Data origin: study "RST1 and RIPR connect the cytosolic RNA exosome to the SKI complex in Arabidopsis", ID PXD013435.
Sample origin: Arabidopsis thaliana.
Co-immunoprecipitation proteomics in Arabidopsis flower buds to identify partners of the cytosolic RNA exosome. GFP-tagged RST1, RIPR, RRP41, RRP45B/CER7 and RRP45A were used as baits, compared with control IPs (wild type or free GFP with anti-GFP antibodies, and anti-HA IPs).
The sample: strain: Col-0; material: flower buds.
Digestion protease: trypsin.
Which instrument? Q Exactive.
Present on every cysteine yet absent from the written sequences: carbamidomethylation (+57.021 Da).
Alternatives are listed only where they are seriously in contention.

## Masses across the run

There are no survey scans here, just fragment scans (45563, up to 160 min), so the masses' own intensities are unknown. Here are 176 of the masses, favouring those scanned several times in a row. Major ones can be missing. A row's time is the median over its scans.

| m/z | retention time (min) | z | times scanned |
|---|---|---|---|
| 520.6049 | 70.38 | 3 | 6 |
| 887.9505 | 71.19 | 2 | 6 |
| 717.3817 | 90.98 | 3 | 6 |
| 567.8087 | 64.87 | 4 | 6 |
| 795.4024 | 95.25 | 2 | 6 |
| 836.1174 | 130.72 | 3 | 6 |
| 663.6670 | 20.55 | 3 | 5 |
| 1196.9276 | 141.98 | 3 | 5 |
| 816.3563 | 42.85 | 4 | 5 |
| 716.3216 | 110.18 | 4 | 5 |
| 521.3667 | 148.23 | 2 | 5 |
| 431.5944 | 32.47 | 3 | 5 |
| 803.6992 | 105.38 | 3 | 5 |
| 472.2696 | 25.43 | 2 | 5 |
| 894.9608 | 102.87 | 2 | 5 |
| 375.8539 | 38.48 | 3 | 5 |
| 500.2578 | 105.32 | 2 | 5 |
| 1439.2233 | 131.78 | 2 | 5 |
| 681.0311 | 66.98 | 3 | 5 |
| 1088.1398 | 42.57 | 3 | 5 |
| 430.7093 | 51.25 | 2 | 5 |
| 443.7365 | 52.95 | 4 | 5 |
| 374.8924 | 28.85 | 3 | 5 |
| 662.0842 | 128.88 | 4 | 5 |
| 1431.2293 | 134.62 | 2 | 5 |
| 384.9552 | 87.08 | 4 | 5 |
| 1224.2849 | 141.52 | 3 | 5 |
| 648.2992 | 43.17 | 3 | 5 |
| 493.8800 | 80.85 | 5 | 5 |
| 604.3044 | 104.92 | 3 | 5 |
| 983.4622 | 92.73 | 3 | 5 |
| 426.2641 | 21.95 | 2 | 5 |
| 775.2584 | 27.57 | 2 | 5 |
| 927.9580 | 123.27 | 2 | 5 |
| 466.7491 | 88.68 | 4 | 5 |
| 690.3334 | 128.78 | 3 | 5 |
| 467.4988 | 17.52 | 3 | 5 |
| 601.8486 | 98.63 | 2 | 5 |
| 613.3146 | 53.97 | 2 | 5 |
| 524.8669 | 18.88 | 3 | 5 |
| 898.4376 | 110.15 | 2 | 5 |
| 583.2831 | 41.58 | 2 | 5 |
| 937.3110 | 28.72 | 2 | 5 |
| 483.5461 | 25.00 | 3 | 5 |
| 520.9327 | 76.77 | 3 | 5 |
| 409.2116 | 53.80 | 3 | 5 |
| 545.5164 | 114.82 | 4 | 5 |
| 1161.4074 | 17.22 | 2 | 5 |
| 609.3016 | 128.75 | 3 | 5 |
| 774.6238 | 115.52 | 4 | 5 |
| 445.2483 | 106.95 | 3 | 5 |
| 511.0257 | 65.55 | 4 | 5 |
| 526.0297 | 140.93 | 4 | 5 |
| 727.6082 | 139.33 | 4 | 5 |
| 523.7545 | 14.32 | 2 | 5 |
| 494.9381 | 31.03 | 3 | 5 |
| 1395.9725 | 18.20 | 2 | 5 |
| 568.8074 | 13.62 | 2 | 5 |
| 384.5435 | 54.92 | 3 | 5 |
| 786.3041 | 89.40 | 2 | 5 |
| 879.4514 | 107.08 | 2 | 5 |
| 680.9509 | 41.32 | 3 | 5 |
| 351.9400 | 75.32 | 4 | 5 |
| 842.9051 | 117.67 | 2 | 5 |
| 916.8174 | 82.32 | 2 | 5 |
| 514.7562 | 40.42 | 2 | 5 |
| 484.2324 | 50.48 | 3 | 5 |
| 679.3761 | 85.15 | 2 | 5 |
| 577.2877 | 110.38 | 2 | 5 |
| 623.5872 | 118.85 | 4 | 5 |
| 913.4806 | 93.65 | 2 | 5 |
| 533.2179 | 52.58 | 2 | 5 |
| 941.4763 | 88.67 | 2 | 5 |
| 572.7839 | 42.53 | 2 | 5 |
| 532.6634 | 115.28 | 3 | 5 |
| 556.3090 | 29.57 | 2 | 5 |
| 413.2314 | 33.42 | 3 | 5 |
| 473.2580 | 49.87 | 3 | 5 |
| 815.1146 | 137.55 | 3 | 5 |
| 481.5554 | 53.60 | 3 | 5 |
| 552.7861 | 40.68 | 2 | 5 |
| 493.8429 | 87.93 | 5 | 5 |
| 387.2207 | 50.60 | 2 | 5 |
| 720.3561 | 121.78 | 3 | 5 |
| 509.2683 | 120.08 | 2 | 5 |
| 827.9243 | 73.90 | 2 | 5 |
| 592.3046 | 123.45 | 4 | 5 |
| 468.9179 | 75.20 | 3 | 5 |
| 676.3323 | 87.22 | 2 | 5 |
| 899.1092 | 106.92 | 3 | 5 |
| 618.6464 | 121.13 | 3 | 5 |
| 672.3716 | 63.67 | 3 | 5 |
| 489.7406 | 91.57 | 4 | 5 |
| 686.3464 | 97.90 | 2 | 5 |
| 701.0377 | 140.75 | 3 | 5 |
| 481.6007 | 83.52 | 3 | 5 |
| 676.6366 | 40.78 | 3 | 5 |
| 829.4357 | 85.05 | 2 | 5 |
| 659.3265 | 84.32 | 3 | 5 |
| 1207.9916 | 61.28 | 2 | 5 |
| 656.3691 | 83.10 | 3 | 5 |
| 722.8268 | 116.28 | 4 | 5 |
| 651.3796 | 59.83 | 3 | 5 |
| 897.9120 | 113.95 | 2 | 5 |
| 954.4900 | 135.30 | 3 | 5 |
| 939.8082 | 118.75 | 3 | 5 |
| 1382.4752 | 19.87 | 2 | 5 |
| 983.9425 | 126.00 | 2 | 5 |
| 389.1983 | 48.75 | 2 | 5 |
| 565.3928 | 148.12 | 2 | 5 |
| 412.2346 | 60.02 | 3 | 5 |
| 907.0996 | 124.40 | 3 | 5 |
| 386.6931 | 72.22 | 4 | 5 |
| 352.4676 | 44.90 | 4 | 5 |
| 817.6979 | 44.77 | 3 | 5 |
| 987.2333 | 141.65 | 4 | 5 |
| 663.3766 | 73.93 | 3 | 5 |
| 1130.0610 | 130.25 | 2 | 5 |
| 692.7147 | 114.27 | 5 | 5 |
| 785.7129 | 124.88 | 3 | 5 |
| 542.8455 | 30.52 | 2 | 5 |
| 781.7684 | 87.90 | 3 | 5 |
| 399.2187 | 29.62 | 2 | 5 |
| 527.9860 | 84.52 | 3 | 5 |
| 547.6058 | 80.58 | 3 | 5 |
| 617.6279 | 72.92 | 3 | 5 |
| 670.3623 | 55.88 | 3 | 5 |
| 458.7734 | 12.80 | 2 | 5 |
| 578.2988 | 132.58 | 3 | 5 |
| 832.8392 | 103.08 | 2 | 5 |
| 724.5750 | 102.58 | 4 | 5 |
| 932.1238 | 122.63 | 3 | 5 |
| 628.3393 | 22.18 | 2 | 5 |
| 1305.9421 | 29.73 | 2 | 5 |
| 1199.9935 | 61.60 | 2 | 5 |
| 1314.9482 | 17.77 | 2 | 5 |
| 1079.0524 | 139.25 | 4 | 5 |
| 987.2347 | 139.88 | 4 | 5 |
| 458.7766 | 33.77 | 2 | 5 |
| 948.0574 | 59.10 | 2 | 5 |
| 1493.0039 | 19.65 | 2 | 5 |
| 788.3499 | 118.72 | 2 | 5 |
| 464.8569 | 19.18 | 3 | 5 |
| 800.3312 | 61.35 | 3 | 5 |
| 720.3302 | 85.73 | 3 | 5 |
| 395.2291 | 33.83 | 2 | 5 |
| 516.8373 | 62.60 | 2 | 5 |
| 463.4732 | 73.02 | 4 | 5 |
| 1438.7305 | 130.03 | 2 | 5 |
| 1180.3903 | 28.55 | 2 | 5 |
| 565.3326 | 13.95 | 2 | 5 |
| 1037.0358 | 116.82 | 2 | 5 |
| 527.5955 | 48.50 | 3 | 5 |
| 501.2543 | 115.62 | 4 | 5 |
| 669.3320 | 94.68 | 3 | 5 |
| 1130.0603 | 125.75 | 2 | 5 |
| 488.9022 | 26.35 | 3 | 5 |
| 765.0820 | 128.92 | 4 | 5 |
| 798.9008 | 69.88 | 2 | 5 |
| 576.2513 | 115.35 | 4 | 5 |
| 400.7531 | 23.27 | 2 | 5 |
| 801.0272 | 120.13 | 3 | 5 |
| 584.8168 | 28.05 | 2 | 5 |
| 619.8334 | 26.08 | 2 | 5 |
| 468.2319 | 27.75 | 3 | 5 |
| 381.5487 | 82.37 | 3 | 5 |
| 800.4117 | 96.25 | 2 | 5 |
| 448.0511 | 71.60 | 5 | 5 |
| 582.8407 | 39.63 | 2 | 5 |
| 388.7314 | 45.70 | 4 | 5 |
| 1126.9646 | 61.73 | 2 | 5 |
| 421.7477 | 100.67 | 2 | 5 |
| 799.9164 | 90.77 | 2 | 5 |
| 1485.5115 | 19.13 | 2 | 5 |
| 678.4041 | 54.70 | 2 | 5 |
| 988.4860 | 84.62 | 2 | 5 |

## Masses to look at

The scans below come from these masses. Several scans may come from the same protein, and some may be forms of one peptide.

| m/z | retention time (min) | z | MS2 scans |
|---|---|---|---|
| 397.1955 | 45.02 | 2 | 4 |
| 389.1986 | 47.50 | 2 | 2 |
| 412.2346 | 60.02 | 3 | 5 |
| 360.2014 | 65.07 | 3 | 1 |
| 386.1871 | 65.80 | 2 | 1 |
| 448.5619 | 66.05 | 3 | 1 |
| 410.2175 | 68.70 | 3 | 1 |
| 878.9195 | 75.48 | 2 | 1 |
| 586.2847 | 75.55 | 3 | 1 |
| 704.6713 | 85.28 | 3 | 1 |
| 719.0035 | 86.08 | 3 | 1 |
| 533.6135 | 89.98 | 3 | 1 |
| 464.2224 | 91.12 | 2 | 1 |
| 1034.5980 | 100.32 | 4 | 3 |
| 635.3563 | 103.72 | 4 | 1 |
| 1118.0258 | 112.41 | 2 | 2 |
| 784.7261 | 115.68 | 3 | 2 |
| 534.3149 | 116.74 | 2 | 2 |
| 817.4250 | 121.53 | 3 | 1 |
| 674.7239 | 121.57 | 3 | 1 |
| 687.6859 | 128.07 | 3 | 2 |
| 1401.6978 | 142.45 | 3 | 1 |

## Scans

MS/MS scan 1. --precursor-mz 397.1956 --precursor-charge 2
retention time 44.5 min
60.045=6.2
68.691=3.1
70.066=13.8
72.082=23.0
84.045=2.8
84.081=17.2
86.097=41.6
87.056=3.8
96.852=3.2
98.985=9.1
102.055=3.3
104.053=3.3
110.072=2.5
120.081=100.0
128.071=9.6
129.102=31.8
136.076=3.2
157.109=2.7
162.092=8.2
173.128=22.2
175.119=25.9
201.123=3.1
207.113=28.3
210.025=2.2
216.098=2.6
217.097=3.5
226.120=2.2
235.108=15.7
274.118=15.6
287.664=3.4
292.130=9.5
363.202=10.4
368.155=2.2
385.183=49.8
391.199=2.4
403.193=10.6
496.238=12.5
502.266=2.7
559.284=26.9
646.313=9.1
Assignments: 120.08 Imm-F; 385.18 y(3)-H2O; 207.11 a(2); 559.28 y(5); 175.12 y(1); 72.08 Imm-V; 235.11 b(2); 274.12 b(3)-H2O; 70.07 Imm-P; 403.19 y(3); 363.20 a(4); 292.13 b(3); 646.31 y(6); 60.05 Imm-S; 217.10 b(2)-H2O; 157.11 y(1)-H2O; 502.27 y(4); 391.20 b(4)
Best hit: FSGVP[Oxidation]DR (75%)

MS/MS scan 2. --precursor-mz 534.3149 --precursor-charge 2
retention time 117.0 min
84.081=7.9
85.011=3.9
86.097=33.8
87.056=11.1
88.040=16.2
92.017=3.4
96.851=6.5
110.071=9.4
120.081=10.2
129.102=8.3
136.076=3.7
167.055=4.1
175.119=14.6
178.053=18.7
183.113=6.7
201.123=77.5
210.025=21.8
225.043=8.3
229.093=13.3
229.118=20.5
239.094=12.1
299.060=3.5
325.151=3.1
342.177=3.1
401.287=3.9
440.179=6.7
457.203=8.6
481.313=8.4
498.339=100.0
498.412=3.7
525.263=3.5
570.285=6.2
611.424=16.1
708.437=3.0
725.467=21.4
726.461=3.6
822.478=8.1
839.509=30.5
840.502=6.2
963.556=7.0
Assignments: 498.34 y(4); 201.12 a(2); 86.10 Imm-L/I; 839.51 y(7); 725.47 y(6); 229.12 b(2); 88.04 a(1); 611.42 y(5); 175.12 y(1); 229.09 int. NN; 87.06 Imm-N; 457.20 b(4); 481.31 y(4)-NH3; 822.48 y(7)-NH3; 440.18 b(4)-NH3; 570.29 b(5); 401.29 y(3); 325.15 b(3)-H2O; 342.18 int. LNN; 708.44 y(6)-NH3
Best hit: DLNNLPLLR (99%)

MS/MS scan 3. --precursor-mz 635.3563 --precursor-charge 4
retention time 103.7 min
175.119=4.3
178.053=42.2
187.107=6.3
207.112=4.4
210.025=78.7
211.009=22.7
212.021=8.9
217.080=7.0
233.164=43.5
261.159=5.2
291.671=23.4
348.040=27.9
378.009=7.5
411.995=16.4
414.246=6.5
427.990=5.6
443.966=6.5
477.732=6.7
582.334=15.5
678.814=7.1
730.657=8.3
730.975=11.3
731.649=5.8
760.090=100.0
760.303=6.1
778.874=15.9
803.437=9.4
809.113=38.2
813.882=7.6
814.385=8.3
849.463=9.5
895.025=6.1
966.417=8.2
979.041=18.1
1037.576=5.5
Assignments: 760.09 y(22)^3; 233.16 a(2); 809.11 y(23)^3; 291.67 y(6)^2; 979.04 b(18)^2; 582.33 y(6); 414.25 y(4); 895.03 y(18)^2; 261.16 b(2); 175.12 y(1)
Best hit: LFSMDRPAGLSSSLRPLKPAAAPR (90%)

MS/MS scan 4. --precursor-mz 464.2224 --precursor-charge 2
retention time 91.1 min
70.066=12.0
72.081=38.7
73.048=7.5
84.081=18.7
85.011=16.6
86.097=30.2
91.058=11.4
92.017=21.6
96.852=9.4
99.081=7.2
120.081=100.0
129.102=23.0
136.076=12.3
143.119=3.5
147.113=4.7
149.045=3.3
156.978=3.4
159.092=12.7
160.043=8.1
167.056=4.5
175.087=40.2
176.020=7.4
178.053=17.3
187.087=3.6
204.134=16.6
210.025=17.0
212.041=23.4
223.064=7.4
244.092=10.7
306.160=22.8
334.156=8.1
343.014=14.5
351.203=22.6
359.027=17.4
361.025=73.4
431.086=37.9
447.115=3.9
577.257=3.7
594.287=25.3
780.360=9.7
Assignments: 120.08 Imm-F; 594.29 y(5); 129.10 y(1)-H2O; 306.16 a(2); 351.20 y(3); 84.08 Imm-K-NH3; 204.13 y(2); 159.09 Imm-W; 780.36 y(6); 334.16 b(2); 147.11 y(1); 577.26 y(5)-NH3
Best hit: FWNEFGK (99%)

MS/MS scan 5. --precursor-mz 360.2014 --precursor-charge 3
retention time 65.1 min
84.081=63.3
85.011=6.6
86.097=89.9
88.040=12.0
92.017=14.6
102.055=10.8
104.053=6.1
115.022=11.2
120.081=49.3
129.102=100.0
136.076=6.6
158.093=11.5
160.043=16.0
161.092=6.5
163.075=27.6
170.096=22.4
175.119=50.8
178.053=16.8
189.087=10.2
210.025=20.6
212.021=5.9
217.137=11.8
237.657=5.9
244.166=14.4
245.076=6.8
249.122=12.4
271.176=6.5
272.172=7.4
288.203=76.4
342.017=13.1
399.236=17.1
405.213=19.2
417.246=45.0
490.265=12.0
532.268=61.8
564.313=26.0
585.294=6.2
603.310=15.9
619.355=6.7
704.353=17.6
Assignments: 86.10 Imm-L/I; 288.20 y(2); 84.08 Imm-K-NH3; 532.27 y(4); 175.12 y(1); 120.08 Imm-F; 417.25 y(3); 704.35 y(6); 399.24 y(3)-H2O; 603.31 y(5); 249.12 int. FT; 490.27 y(8)^2; 88.04 Imm-D; 158.09 y(1)-NH3; 102.06 Imm-E; 245.08 int. DE; 271.18 y(2)-NH3; 585.29 y(5)-H2O
Best hit: VKFTADELR (99%)

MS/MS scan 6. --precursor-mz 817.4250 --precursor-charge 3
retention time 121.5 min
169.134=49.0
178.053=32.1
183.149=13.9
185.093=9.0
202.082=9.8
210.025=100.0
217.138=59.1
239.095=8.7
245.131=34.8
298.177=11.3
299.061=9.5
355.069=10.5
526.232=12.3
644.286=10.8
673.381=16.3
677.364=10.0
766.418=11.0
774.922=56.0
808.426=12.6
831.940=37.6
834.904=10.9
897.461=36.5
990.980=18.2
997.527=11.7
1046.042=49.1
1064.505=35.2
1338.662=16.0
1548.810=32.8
Assignments: 217.14 a(2); 774.92 y(13)^2; 1046.04 y(18)^2; 831.94 y(14)^2; 897.46 y(15)^2; 245.13 b(2); 1548.81 y(13); 673.38 y(5); 526.23 b(5)-NH3; 997.53 y(17)^2; 298.18 int. PSL; 766.42 y(13)-NH3^2; 185.09 int. PS
Best hit: LMNPSLMNPVSLVENHPLCRK selected as M+1 (85%)

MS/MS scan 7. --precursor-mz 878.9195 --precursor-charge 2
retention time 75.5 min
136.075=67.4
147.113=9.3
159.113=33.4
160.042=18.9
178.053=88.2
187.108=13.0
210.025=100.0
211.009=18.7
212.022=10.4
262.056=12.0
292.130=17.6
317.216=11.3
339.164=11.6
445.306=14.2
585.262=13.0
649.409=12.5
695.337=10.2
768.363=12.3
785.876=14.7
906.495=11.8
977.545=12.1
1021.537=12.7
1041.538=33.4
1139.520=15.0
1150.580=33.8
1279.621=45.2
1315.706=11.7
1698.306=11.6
Assignments: 136.08 Imm-Y; 1279.62 y(11); 1150.58 y(10); 159.11 a(2); 292.13 int. YQ; 785.88 y(13)^2; 445.31 y(4); 187.11 b(2); 1021.54 y(9); 649.41 y(6); 906.50 y(8); 317.22 y(3); 695.34 y(12)-H2O^2; 147.11 y(1)
Best hit: SVYQEEDEQGFKGLK (99%)

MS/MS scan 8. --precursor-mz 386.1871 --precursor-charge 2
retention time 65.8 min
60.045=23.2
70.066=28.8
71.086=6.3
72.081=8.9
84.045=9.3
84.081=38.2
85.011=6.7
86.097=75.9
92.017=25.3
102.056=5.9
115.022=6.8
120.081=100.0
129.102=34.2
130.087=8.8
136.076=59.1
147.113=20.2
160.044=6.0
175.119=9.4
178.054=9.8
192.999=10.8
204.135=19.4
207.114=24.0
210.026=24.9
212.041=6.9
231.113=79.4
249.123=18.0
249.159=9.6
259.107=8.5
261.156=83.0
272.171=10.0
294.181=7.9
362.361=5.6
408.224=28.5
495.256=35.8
Assignments: 120.08 Imm-F; 261.16 y(3); 84.08 Imm-K-NH3; 495.26 y(5); 129.10 y(1)-H2O; 408.22 y(4); 60.05 Imm-S; 147.11 y(1); 204.14 y(2); 249.12 a(2); 84.05 Imm-E-H2O; 130.09 y(1)-NH3; 259.11 b(2)-H2O; 102.06 a(1)
Best hit: EFSFGGK (99%)

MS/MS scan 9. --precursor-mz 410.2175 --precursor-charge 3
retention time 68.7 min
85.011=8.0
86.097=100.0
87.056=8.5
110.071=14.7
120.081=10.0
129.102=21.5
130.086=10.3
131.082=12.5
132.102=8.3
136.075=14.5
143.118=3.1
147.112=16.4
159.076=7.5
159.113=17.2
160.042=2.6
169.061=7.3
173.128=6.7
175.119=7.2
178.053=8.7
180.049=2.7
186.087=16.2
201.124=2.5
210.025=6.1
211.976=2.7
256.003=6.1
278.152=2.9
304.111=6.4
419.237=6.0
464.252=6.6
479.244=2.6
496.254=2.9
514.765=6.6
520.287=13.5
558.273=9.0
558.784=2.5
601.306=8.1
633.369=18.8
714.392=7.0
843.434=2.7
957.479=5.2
Assignments: 86.10 Imm-L/I; 129.10 y(1)-H2O; 147.11 y(1); 186.09 int. AN; 110.07 Imm-H; 131.08 int. SA-CO; 130.09 y(1)-NH3; 558.27 y(10)^2; 87.06 Imm-N; 601.31 y(5); 159.08 int. SA; 714.39 y(6); 173.13 a(2); 514.77 y(9)^2; 464.25 y(4); 957.48 y(8); 278.15 y(2); 843.43 y(7); 479.24 y(8)^2; 201.12 b(2)
Best hit: ISANELHSVMK (99%)

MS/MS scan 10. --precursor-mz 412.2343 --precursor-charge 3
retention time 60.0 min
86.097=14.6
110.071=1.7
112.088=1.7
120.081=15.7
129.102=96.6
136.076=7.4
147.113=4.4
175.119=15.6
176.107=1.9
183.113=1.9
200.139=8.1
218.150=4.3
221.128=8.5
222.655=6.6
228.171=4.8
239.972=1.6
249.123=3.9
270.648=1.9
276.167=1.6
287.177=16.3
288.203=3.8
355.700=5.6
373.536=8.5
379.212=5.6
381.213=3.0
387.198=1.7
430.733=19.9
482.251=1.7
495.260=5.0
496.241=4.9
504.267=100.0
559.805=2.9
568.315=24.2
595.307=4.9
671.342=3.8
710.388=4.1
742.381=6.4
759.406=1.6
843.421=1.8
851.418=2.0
Compared with scan 5, this peptide measures about 156.10 Da heavier. Recurring here: scan 5's y(1). Moved by the same mass, divided by the ion's charge: that scan's y(5) to 759.41 (y(6) here), y(8)^2 to 568.32 (y(9)^2 here).
Assignments: 504.27 y(8)^2; 568.32 y(9)^2; 430.73 y(7)^2; 287.18 y(4)^2; 120.08 Imm-F; 175.12 y(1); 86.10 Imm-L/I; 221.13 int. FT-CO; 222.66 y(3)^2; 742.38 y(6)-NH3; 379.21 y(9)^3; 495.26 y(8)-H2O^2; 228.17 b(2); 249.12 int. FT; 671.34 y(5)-NH3; 559.81 y(9)-NH3^2; 387.20 b(7)-H2O^2; 112.09 Imm-R-NH3; 759.41 y(6)
Best hit: VKFTADELRR (99%)

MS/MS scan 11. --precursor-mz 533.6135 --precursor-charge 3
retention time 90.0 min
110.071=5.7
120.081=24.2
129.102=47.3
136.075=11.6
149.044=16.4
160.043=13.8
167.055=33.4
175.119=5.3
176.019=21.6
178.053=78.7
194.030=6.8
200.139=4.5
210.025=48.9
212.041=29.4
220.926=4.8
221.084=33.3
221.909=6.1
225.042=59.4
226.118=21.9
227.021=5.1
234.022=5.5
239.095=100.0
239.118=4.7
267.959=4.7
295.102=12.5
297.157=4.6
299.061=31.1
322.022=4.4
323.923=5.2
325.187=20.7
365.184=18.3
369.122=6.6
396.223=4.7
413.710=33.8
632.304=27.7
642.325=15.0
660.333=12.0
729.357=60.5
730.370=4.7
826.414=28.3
Assignments: 729.36 y(6); 413.71 y(7)^2; 826.41 y(7); 632.30 y(5); 325.19 int. PQV; 365.18 y(6)^2; 642.33 b(6)-H2O; 660.33 b(6); 136.08 Imm-Y; 396.22 b(4); 297.16 b(3)
Best hit: APQVYTIPPPKEQM (90%)

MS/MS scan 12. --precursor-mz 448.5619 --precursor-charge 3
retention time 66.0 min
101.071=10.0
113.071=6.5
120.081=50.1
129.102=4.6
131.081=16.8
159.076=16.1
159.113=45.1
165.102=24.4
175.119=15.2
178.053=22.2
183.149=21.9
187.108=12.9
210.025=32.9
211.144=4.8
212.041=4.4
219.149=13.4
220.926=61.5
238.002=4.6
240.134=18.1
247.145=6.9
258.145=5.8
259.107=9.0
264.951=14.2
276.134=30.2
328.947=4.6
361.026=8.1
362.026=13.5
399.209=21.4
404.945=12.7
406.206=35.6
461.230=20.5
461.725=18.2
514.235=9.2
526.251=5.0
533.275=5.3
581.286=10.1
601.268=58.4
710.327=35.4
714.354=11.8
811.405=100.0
Assignments: no ion series assigned
Best hit: unassigned

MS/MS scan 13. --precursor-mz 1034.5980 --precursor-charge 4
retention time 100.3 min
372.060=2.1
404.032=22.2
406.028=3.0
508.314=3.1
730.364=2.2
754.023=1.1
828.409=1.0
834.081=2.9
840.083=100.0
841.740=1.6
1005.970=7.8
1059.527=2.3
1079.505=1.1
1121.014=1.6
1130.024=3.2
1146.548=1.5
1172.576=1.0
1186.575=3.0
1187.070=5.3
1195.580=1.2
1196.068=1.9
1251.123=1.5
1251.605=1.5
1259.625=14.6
Assignments: no ion series assigned
Best hit: no confident match

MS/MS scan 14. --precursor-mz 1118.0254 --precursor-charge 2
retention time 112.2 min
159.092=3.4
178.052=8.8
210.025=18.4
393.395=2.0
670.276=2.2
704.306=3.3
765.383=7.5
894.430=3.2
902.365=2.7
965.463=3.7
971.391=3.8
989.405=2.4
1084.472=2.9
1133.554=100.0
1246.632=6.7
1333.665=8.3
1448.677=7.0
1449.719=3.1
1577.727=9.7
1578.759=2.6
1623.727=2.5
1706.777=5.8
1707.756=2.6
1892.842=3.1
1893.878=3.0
Assignments: 1133.55 y(10); 1577.73 y(14); 1333.67 y(12); 765.38 y(6); 1448.68 y(13); 1246.63 y(11); 1706.78 y(15); 971.39 b(10)-H2O; 965.46 y(8); 894.43 y(7); 1892.84 y(17); 1084.47 b(11)-H2O; 902.37 b(9); 989.41 b(10)
Best hit: VGSVDAEEDSIPAAESQFEVR (99%)

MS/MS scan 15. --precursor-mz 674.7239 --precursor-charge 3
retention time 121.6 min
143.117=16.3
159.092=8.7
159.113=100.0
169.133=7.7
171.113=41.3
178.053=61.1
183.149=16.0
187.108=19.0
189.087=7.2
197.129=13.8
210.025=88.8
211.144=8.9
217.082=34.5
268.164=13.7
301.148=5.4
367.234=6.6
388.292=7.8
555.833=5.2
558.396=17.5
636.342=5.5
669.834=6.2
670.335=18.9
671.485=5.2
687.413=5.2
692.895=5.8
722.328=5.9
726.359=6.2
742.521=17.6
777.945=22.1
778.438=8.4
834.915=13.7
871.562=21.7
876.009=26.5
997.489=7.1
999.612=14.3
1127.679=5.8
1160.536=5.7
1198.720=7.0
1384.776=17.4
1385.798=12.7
Assignments: 171.11 b(2); 876.01 y(17)^2; 777.95 y(15)^2; 871.56 y(8); 742.52 y(7); 558.40 y(5); 1384.78 y(13); 143.12 a(2); 268.16 int. PVA; 388.29 y(3); 1198.72 y(11); 367.23 int. PVAV; 1127.68 y(10); 692.90 y(13)^2; 671.49 y(6); 555.83 y(10)-NH3^2
Best hit: VATPVAVDAAQQEAIAVLKK (99%)

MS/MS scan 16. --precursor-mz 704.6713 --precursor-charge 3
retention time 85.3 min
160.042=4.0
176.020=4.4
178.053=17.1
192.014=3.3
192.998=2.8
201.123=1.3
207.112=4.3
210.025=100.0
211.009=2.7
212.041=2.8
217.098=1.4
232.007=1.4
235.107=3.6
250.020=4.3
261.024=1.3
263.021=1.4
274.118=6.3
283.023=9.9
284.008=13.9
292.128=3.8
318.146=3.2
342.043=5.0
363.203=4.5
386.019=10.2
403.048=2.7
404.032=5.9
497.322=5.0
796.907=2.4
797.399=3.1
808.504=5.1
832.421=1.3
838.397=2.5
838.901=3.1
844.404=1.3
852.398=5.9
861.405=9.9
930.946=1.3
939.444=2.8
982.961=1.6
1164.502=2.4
Assignments: no ion series assigned
Best hit: no peptide assigned

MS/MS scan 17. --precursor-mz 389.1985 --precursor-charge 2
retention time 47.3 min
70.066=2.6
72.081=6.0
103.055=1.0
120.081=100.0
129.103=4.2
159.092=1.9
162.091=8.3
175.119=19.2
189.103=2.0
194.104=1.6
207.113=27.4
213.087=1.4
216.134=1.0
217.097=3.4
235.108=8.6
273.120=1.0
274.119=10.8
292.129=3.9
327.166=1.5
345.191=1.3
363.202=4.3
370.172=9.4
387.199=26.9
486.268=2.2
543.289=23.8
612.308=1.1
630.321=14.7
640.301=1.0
Assignments: 120.08 Imm-F; 207.11 a(2); 387.20 y(3); 543.29 y(5); 175.12 y(1); 630.32 y(6); 274.12 b(3)-H2O; 370.17 y(3)-NH3; 235.11 b(2); 72.08 Imm-V; 292.13 b(3); 217.10 b(2)-H2O; 70.07 Imm-P; 486.27 y(4); 213.09 int. PD; 612.31 y(6)-H2O; 273.12 y(2)-NH3
Best hit: FSGVPDR (99%)

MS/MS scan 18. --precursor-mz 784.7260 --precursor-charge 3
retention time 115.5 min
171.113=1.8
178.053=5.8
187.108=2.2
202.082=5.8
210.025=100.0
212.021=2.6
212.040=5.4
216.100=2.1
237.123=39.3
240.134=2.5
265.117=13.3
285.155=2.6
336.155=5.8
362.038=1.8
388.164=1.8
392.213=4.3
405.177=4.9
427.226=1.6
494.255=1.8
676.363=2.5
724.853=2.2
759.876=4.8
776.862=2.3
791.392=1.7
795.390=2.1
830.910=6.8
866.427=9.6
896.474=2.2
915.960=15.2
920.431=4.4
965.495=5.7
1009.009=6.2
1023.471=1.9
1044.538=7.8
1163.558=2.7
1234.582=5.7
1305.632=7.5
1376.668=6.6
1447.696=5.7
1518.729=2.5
Assignments: 237.12 a(2); 915.96 y(21)^2; 265.12 b(2); 866.43 y(20)^2; 1044.54 y(24)^2; 1305.63 y(14); 830.91 y(19)^2; 1376.67 y(15); 1009.01 y(23)^2; 336.16 b(3); 1234.58 y(13); 1447.70 y(16); 965.50 y(22)^2; 405.18 b(4)-H2O; 759.88 y(17)^2; 920.43 y(10); 392.21 y(4); 1163.56 y(12); 285.16 int. AAAA; 676.36 y(8); 1518.73 y(17); 187.11 int. SV; 795.39 y(18)^2; 171.11 int. VA; 791.39 y(9)
Best hit: TYASVVAAAAAAAADKEDGGAVSSAK (99%)

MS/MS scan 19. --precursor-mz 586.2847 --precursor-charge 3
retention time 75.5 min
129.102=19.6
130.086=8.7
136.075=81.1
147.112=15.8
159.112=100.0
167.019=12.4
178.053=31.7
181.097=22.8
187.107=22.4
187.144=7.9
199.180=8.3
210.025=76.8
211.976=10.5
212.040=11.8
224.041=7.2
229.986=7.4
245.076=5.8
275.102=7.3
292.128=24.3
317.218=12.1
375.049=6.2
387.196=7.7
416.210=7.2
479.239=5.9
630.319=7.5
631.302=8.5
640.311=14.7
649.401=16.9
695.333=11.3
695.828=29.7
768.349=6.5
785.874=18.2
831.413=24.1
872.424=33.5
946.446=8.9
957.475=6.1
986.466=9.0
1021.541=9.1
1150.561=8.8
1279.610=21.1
Same neutral mass as scan 7, in a different charge state and at about the same time. Recurring here: that scan's b(2), y(1), y(3), y(6), y(11) and y(13)^2.
Assignments: 159.11 y(3)^2; 136.08 Imm-Y; 695.83 y(12)-NH3^2; 292.13 int. YQ; 187.11 b(2); 1279.61 y(11); 129.10 y(1)-H2O; 785.87 y(13)^2; 649.40 y(6); 147.11 y(1); 640.31 y(11)^2; 317.22 y(3); 695.33 y(12)-H2O^2; 130.09 y(1)-NH3; 631.30 y(11)-H2O^2; 245.08 int. ED
Best hit: SVYQEEDEQGFKGLK (99%)

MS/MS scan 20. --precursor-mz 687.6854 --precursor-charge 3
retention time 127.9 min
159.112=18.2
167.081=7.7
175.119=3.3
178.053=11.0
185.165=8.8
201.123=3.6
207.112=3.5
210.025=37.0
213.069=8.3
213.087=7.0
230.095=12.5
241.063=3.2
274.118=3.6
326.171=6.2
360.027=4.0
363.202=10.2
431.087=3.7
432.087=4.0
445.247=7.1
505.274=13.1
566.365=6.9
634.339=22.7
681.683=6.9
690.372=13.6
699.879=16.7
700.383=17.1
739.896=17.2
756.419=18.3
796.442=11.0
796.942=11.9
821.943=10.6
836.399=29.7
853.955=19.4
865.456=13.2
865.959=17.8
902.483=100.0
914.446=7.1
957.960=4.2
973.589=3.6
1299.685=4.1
Assignments: 902.48 y(15)^2; 634.34 y(16)^3; 853.96 y(14)^2; 739.90 y(12)^2; 690.37 y(11)^2; 505.27 y(4); 230.10 a(2); 796.94 y(13)^2 isotope; 796.44 y(13)^2; 445.25 y(7)^2; 681.68 p-H2O^3; 326.17 int. PDI; 175.12 y(1)
Best hit: CPPDIVLYVDRLDTQTR (99%)

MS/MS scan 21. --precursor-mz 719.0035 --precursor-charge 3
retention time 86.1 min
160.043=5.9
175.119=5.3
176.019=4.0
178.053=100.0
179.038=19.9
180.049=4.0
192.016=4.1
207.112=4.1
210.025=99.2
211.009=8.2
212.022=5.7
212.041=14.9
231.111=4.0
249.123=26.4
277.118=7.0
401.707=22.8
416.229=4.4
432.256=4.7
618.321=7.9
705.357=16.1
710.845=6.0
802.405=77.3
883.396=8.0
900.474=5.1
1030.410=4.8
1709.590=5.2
Assignments: 802.41 y(8); 249.12 a(2); 401.71 y(8)^2; 705.36 y(7); 618.32 y(6); 277.12 b(2); 175.12 y(1); 432.26 y(4)
Best hit: EFSFGGKEVDQEPSGEGVTR (90%)

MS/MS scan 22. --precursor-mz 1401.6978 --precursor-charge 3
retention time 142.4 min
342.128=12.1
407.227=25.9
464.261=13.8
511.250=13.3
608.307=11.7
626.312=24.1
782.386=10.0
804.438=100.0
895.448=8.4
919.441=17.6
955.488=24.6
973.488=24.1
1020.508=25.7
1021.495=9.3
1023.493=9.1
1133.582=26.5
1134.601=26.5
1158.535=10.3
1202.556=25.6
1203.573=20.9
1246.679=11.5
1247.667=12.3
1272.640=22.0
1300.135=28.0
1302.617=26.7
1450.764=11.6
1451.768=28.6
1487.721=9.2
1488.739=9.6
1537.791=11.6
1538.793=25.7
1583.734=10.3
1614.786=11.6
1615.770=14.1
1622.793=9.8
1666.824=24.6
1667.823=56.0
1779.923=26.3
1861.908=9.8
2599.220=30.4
Assignments: 804.44 y(7); 1667.82 y(15) isotope; 1451.77 y(13) isotope; 1133.58 y(10); 1779.92 y(16); 1538.79 y(14) isotope; 1020.51 y(9); 1202.56 b(22)-NH3^2; 1666.82 y(15); 464.26 y(4); 342.13 int. DPE; 1537.79 y(14); 1450.76 y(13); 1246.68 y(11)
Best hit: IASDPEDESVKETAQLMYQTALIESGFILTDPKDFAAR selected as M+3 (30%) or IASDPEDESVKETAQLMYQTALIESGFLLTDPKDFAAR selected as M+3 (30%)
Mass alone cannot separate the I and L versions.

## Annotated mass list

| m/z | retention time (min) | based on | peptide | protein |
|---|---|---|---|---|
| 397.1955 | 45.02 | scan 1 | FSGVP[Oxidation]DR (uncertain) | - |
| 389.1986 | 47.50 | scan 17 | FSGVPDR | - |
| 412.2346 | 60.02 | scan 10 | VKFTADELRR | LOS1 |
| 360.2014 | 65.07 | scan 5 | VKFTADELR | LOS1 |
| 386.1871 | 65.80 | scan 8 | EFSFGGK | TOC159 |
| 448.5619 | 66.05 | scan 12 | no label | - |
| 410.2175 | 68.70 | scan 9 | ISANELHSVMK | CML23 |
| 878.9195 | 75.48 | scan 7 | SVYQEEDEQGFKGLK | FDH |
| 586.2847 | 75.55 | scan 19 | SVYQEEDEQGFKGLK | FDH |
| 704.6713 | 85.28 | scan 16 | no label | - |
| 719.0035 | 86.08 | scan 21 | EFSFGGKEVDQEPSGEGVTR | TOC159 |
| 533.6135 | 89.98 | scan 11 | APQVYTIPPPKEQM | - |
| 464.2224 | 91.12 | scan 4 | FWNEFGK | HSP90-7 |
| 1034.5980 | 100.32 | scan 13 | no label | - |
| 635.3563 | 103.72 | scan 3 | LFSMDRPAGLSSSLRPLKPAAAPR | TOC159 |
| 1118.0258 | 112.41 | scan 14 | VGSVDAEEDSIPAAESQFEVR | TOC159 |
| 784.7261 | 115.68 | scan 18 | TYASVVAAAAAAAADKEDGGAVSSAK | TOC159 |
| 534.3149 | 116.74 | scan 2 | DLNNLPLLR | TOC159 |
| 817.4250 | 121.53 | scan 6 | LMNPSLMNPVSLVENHPLCRK selected as M+1 | TOC159 |
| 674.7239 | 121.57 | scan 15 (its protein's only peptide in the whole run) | VATPVAVDAAQQEAIAVLKK | SLH domain-containing protein (Q9LI75) (rests on one peptide) |
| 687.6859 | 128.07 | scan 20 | CPPDIVLYVDRLDTQTR | TOC159 |
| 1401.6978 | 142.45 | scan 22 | IASDPEDESVKETAQLMYQTALIESGFILTDPKDFAAR selected as M+3 (only a guess) | HSP90-7, if the peptide is right |

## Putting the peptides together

- Scans 2, 3, 6, 8, 14, 18, 20 and 21: 8 peptides of Translocase of chloroplast 159, chloroplastic (TOC159, O81283). These scans cover residues 24-49, 562-582, 607-626, 734-757, 937-962 and 1022-1042 of its 1503 residues.
- Scans 5 and 10: 2 peptides of Elongation factor 2 (LOS1, Q9ASR1). These scans cover residues 2-11 of its 843 residues.